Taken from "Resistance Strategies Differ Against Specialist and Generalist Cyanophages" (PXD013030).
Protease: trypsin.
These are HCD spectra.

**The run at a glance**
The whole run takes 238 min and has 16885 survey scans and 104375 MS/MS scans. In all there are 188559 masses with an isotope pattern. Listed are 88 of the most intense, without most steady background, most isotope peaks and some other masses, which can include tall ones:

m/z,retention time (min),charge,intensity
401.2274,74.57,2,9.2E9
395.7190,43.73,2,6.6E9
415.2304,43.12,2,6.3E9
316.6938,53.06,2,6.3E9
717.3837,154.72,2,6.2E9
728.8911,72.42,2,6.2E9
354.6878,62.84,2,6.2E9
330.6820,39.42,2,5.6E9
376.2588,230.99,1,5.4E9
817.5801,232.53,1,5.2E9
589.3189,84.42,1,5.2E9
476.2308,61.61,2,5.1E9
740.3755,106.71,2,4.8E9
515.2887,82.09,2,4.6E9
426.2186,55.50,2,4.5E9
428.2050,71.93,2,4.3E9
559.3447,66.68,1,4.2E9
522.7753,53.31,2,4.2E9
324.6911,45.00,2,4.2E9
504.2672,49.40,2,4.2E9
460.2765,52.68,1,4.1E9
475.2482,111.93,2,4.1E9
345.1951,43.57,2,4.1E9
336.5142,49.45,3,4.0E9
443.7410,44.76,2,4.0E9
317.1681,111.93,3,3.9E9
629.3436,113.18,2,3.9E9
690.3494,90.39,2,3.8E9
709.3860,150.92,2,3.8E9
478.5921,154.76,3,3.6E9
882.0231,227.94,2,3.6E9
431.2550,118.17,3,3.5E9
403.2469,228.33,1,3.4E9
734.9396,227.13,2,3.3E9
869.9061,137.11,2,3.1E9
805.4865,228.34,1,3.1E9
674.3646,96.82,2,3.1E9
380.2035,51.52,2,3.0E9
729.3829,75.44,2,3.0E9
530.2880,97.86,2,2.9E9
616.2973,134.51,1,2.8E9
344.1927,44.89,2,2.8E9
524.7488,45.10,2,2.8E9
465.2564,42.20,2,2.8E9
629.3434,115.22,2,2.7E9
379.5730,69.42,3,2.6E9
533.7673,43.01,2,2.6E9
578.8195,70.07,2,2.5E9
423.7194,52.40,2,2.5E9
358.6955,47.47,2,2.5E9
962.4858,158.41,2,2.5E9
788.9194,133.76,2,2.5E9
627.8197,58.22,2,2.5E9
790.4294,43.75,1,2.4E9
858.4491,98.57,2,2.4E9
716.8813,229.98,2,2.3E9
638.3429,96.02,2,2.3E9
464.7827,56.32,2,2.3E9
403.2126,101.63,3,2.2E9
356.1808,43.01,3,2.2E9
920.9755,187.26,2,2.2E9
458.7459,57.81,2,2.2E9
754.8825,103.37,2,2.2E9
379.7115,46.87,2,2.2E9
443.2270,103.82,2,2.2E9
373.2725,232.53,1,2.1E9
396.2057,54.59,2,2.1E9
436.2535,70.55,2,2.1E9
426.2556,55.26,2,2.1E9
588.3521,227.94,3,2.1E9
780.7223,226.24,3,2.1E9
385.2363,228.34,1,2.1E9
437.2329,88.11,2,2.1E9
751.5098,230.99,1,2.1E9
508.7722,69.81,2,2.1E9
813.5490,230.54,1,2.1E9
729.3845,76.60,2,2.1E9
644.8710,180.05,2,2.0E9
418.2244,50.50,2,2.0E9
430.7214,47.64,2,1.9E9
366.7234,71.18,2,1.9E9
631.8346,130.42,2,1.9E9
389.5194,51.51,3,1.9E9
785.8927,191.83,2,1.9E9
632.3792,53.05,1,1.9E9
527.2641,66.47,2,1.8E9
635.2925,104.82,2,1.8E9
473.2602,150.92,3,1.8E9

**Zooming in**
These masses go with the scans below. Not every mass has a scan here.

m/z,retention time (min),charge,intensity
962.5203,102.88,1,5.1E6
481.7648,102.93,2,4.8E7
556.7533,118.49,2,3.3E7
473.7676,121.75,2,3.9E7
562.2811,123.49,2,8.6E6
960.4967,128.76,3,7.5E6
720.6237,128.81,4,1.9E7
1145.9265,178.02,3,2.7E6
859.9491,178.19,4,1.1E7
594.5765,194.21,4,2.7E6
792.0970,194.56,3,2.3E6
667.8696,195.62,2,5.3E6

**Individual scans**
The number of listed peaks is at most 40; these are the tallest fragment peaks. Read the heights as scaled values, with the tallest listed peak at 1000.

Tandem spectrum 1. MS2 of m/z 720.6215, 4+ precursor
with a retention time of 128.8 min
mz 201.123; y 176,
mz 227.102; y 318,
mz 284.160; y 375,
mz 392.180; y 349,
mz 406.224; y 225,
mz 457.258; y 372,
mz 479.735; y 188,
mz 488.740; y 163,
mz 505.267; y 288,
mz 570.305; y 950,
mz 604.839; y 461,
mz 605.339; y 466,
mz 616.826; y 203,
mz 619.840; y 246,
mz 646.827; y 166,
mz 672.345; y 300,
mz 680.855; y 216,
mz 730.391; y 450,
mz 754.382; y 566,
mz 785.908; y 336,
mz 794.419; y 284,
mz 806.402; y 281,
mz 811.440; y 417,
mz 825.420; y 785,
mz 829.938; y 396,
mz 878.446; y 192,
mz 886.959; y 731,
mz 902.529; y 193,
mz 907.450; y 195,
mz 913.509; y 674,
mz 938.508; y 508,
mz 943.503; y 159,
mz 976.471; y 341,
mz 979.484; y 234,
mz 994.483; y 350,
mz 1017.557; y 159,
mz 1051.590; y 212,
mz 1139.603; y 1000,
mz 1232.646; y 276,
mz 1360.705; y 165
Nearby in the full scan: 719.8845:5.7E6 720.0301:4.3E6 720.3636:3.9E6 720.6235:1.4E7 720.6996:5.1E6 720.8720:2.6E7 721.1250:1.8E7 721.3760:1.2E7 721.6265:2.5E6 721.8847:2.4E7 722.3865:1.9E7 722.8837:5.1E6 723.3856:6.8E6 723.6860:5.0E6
Labelled peaks: 886.959 [y16++], 730.391 [y13++], 829.938 [y15++], 994.483 [b9+], 976.471 [b9-H2O+], 785.908 [y14-NH3++], 672.345 [y12-NH3++], 794.419 [y14++], 806.402 [b7+], 1232.646 [y11+], 680.855 [y12++], 616.826 [y11++], 907.450 [b8+], 902.529 [y8+], 878.446 [y16-NH3++], 646.827 [b12++], 1360.705 [y12+], 488.740 [b9-H2O++], 943.503 [y17++], 1017.557 [y9+]
Leading candidate: KTFQETATSLNAQVQSQDGQVETLKK (0.90)

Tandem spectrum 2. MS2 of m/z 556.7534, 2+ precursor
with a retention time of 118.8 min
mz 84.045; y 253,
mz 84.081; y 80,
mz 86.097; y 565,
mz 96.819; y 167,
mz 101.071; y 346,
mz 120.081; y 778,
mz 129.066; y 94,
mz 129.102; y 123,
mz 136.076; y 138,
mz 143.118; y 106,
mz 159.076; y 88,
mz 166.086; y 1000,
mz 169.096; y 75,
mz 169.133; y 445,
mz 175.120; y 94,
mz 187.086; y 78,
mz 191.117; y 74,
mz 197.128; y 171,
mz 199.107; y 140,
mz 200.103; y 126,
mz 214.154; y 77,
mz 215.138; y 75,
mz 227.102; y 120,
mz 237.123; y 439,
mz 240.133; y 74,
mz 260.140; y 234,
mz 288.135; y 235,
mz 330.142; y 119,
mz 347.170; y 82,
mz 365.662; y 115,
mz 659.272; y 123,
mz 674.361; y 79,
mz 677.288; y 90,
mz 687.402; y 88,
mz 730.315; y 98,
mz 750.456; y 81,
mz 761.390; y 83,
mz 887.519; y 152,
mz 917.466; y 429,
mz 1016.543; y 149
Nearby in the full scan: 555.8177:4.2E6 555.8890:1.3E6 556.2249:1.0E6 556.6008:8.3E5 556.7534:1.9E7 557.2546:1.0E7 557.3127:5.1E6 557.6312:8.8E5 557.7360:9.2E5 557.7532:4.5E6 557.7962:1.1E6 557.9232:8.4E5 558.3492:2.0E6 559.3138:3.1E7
Labelled peaks: no ion series assigned
Leading candidate: none found

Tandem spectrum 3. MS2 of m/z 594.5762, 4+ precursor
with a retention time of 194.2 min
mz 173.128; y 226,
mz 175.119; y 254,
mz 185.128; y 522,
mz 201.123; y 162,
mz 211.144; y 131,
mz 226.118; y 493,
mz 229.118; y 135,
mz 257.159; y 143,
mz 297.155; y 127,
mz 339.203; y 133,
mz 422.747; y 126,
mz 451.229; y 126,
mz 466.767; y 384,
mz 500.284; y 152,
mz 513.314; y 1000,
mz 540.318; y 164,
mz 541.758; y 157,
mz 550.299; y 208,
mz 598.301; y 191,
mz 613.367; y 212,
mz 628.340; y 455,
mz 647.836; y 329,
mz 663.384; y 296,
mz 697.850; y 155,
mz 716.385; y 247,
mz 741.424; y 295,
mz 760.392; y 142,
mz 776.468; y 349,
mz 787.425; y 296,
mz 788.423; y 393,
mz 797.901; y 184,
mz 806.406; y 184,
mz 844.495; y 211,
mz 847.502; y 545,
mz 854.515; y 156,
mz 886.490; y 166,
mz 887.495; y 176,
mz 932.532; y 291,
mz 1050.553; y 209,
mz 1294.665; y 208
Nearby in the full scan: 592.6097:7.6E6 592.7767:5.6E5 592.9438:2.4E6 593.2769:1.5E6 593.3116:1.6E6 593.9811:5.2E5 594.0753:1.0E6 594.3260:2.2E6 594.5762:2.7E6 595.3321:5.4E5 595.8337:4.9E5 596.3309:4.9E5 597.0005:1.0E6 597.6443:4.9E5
Labelled peaks: 513.314 [y5+], 628.340 [y6+], 647.836 [b12++], 741.424 [y7+], 175.119 [y1+], 1294.665 [b12+], 598.301 [b11++], 540.318 [y10++], 541.758 [b10++], 854.515 [y8+], 257.159 [y5++], 760.392 [b14++], 339.203 [int(PQL)]
Leading candidate: VHKETSGLDDLVPQLIDPIAGR at M+2 (0.90)

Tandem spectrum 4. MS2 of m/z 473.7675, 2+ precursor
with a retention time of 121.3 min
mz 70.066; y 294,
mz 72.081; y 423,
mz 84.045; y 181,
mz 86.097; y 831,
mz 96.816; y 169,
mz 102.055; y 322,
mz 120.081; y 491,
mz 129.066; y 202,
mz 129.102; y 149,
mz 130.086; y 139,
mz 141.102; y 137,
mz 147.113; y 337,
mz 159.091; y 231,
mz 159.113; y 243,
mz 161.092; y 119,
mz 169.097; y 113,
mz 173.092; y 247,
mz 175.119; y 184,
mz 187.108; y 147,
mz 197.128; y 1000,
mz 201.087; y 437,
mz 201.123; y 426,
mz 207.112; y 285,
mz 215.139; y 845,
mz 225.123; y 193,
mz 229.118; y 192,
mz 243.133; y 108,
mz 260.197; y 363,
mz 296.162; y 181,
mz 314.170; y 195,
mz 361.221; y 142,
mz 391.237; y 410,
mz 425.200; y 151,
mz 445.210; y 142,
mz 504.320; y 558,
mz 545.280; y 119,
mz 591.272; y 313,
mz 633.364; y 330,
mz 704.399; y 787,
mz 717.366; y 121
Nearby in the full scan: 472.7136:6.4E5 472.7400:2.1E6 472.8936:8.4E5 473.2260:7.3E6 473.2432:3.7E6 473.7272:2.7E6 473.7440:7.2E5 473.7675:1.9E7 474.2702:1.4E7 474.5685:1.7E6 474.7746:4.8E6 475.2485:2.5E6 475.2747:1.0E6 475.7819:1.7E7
Labelled peaks: 215.139 [a2+], 86.097 [imm L/I], 704.399 [y6+], 504.320 [y4+], 201.087 [int(AE)], 391.237 [y3+], 260.197 [y2+], 147.113 [y1+], 633.364 [y5+], 102.055 [a1+], 173.092 [int(AE-CO)], 314.170 [b3+], 225.123 [b2-H2O+], 84.045 [imm E-H2O], 296.162 [b3-H2O+], 425.200 [b4-H2O+], 129.102 [y1-H2O+], 445.210 [int(AEIM)], 130.086 [y1-NH3+], 243.133 [b2+]
Leading candidate: EIAEIMLK (0.99)

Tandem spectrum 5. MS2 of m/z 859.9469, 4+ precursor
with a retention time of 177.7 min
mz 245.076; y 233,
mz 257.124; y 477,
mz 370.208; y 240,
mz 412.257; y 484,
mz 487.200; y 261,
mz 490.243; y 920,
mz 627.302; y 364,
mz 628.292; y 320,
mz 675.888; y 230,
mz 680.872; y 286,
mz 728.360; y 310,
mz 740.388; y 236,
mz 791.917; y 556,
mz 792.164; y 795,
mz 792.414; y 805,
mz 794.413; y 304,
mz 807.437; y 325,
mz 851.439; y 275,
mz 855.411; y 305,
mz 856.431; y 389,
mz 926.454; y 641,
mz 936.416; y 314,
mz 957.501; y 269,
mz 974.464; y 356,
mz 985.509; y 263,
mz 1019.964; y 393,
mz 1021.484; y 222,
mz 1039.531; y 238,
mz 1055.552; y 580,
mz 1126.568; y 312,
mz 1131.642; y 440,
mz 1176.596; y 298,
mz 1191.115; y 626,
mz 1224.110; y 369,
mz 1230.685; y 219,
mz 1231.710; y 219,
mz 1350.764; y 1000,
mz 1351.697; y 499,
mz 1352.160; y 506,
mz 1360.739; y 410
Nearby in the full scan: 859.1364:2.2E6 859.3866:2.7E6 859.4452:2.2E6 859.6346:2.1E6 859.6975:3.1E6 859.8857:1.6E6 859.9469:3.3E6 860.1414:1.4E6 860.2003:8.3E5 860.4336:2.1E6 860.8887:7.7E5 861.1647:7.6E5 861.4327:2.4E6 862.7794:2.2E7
Labelled peaks: no ion series assigned
Leading candidate: no confident match

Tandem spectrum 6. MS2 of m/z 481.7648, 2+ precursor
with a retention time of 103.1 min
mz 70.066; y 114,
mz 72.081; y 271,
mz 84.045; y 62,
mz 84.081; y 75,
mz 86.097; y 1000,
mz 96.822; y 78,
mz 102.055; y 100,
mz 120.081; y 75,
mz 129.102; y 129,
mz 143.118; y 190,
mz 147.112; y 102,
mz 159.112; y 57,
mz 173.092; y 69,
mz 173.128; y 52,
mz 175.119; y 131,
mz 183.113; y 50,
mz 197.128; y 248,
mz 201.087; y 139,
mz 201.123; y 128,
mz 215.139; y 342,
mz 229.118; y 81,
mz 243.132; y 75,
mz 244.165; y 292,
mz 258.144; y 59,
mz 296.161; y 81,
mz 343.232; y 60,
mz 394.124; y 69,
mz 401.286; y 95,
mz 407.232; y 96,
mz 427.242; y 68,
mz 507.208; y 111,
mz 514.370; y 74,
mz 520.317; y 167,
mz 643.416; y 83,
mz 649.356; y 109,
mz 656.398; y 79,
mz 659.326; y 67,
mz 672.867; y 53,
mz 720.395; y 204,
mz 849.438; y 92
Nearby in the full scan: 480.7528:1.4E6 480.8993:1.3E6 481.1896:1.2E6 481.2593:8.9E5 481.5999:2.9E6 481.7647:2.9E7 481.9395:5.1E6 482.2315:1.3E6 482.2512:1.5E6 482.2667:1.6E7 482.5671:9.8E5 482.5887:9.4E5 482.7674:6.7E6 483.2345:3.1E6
Compared with scan 4, this peptide measures about 15.99 Da heavier. Recurring here: scan 4's b2+ and y1+. Moved by the same mass: scan 4's y3+ to 407.232, y4+ to 520.317, y5+ to 649.356, y6+ to 720.395.
Labelled peaks: 86.097 [imm L/I], 215.139 [a2+], 720.395 [y6+], 520.317 [y4+], 201.087 [int(AE)], 129.102 [y1-H2O+], 649.356 [y5+], 147.112 [y1+], 102.055 [a1+], 407.232 [y3+], 296.161 [b3-H2O+], 656.398 [y6-CH4SO+], 243.132 [b2+], 84.081 [imm K-NH3], 173.092 [int(AE-CO)], 84.045 [imm E-H2O], 343.232 [y3-CH4SO+]
Leading candidate: EIAEIM(ox)LK (0.99)

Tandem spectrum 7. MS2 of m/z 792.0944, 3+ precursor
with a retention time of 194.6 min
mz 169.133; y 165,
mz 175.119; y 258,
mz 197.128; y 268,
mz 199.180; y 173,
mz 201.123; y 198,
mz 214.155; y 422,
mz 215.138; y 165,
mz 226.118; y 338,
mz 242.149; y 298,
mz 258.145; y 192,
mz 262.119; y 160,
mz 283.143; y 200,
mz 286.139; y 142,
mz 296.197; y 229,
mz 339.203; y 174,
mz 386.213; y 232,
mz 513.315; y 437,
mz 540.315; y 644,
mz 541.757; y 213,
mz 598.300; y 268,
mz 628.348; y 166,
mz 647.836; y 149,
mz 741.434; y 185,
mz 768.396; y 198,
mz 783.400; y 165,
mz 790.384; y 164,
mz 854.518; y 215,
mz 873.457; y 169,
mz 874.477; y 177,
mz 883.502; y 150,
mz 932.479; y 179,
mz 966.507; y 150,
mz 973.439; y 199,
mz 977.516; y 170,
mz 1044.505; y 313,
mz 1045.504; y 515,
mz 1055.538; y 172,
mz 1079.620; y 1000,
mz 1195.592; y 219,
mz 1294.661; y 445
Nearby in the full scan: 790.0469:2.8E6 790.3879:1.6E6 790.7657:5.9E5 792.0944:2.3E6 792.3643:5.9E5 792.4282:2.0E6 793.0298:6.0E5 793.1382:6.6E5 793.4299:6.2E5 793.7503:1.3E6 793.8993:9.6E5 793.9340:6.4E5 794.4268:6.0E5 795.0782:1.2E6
Labelled peaks: 1079.620 [y10+], 540.315 [y10++], 1294.661 [b12+], 513.315 [y5+], 214.155 [int(QL-CO)], 226.118 [int(PQ)], 242.149 [int(QL)], 197.128 [int(VP)], 598.300 [b11++], 175.119 [y1+], 1195.592 [b11+], 854.518 [y8+], 541.757 [b10++], 258.145 [int(KE)], 741.434 [y7+], 339.203 [int(PQL)], 628.348 [y6+], 169.133 [int(VP-CO)], 647.836 [b12++], 286.139 [int(GLD)]
Leading candidate: VHKETSGLDDLVPQLIDPIAGR at M+1 (0.90)

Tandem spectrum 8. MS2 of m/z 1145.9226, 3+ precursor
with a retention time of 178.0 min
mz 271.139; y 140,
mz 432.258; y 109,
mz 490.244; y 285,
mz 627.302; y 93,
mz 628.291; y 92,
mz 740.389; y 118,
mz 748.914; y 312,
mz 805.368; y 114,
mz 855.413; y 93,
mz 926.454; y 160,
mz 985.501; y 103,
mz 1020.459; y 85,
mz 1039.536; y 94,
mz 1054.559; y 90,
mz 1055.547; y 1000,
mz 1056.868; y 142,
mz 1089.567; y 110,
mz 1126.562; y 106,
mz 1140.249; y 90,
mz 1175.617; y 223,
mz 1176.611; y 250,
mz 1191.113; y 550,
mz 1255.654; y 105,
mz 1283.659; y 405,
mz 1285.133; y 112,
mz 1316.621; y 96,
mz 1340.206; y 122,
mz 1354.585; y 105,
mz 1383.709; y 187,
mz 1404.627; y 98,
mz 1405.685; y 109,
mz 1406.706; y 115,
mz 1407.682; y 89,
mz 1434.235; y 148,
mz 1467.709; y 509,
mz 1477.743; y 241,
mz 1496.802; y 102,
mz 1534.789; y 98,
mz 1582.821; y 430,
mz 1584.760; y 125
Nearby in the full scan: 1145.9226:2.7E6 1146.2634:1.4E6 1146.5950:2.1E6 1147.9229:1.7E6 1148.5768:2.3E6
Labelled peaks: 1055.547 [y29+++], 1191.113 [y21++], 1582.821 [y29++], 1283.659 [y23++], 1477.743 [y27++], 1383.709 [y25++], 1434.235 [y26++], 271.139 [b3+], 1340.206 [y24++], 432.258 [y4+], 1054.559 [b11+]
Leading candidate: GNVPLSTSLGQPELEGEEKPDLKQEVLDVASR at M+1 (0.90)

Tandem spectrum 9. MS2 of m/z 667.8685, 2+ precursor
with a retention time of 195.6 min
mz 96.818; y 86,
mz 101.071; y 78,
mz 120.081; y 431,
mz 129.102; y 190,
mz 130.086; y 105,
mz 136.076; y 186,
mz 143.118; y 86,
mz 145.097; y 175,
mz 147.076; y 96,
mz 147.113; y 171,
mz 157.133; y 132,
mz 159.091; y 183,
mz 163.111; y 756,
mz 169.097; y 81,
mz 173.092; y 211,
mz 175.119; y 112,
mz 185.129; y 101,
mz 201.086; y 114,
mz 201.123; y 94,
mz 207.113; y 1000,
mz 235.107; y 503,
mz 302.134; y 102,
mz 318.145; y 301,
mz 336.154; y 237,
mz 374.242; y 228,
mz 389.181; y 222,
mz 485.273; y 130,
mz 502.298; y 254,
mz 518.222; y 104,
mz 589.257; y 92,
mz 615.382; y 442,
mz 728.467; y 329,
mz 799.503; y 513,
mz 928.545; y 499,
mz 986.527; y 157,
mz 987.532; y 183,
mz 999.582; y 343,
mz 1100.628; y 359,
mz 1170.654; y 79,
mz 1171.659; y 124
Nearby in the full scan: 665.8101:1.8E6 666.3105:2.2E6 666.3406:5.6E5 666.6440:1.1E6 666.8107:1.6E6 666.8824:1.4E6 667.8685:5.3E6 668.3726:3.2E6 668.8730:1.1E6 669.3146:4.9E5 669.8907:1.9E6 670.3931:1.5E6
Labelled peaks: 207.113 [a2+], 799.503 [y7+], 235.107 [b2+], 928.545 [y8+], 615.382 [y5+], 120.081 [imm F], 1100.628 [y10+], 999.582 [y9+], 728.467 [y6+], 318.145 [b3-H2O+], 502.298 [y4+], 336.154 [b3+], 374.242 [y3+], 389.181 [b4-H2O+], 173.092 [int(TA)], 129.102 [y1-H2O+], 145.097 [int(TA-CO)], 147.113 [y1+], 157.133 [int(AL-CO)], 485.273 [y4-NH3+], 201.086 [int(AE)], 130.086 [y1-NH3+], 518.222 [b5-H2O+], 302.134 [int(TAE)], 185.129 [int(AL)], 589.257 [b6-H2O+], 101.071 [imm Q]
Leading candidate: SFTAEALLQNLK (0.99)

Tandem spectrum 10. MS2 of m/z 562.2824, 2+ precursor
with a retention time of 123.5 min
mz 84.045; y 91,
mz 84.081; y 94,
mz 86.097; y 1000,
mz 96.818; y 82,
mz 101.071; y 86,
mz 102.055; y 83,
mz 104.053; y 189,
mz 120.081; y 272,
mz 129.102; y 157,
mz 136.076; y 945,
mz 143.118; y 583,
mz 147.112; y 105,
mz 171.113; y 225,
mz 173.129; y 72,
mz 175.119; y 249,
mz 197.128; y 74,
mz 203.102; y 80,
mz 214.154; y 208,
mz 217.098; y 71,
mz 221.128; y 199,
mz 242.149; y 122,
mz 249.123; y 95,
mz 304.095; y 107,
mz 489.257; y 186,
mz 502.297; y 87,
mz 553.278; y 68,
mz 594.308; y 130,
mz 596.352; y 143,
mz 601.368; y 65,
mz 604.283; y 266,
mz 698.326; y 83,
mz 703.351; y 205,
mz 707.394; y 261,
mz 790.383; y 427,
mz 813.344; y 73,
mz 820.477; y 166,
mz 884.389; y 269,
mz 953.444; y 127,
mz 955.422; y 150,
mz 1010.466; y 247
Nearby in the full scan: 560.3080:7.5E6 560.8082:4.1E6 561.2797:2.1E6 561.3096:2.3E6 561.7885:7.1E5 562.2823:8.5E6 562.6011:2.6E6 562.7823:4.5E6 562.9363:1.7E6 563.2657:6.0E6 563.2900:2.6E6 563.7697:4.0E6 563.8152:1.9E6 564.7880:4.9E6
Labelled peaks: 86.097 [imm L/I], 136.076 [imm Y], 143.118 [a2+], 790.383 [y6+], 604.283 [y4+], 175.119 [y1+], 1010.466 [y8+], 171.113 [b2+], 703.351 [y5+], 489.257 [y3+], 953.444 [y7+], 84.045 [imm Q-NH3], 101.071 [imm Q], 553.278 [p-H2O++]
Leading candidate: LGYSVDWQR (0.99)

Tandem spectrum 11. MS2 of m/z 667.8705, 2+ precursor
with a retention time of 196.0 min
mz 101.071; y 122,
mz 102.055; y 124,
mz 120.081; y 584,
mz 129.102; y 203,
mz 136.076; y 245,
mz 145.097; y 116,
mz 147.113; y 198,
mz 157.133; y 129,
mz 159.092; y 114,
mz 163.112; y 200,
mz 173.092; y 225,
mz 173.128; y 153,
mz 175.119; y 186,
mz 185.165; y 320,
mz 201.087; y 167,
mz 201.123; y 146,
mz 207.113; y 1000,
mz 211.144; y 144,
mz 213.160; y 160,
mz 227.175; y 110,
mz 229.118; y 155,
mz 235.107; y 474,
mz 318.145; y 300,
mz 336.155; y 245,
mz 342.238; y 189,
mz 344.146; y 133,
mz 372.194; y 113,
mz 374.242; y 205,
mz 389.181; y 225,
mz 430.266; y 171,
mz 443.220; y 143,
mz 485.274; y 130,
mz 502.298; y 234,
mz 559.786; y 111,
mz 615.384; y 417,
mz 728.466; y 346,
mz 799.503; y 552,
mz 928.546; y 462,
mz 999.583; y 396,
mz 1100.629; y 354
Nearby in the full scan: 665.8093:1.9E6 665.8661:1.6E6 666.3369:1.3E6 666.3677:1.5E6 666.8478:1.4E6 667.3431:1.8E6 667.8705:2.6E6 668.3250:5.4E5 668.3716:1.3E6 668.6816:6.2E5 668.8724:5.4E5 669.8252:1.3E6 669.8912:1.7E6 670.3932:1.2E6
Same precursor as scan 9 and at about the same time. The peaks in common include that scan's y3+, y4+, y5+, y6+, y7+, y8+, y9+ and y10+.
Labelled peaks: 207.113 [a2+], 120.081 [imm F], 799.503 [y7+], 235.107 [b2+], 928.546 [y8+], 615.384 [y5+], 999.583 [y9+], 1100.629 [y10+], 728.466 [y6+], 318.145 [b3-H2O+], 336.155 [b3+], 502.298 [y4+], 389.181 [b4-H2O+], 173.092 [int(TA)], 374.242 [y3+], 129.102 [y1-H2O+], 147.113 [y1+], 201.087 [int(AE)], 485.274 [y4-NH3+], 102.055 [imm E], 101.071 [imm Q], 145.097 [int(TA-CO)], 227.175 [int(LL)]
Leading candidate: SFTAEALLQNLK (0.99)

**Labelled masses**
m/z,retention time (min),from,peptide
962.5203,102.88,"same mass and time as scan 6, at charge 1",EIAEIM(ox)LK
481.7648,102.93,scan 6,EIAEIM(ox)LK
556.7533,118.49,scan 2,unassigned
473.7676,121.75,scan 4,EIAEIMLK
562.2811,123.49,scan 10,LGYSVDWQR
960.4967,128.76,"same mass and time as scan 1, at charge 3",KTFQETATSLNAQVQSQDGQVETLKK
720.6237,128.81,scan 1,KTFQETATSLNAQVQSQDGQVETLKK
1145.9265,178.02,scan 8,GNVPLSTSLGQPELEGEEKPDLKQEVLDVASR at M+1
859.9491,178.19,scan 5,unassigned
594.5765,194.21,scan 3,VHKETSGLDDLVPQLIDPIAGR at M+2
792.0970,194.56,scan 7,VHKETSGLDDLVPQLIDPIAGR at M+1
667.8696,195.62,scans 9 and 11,SFTAEALLQNLK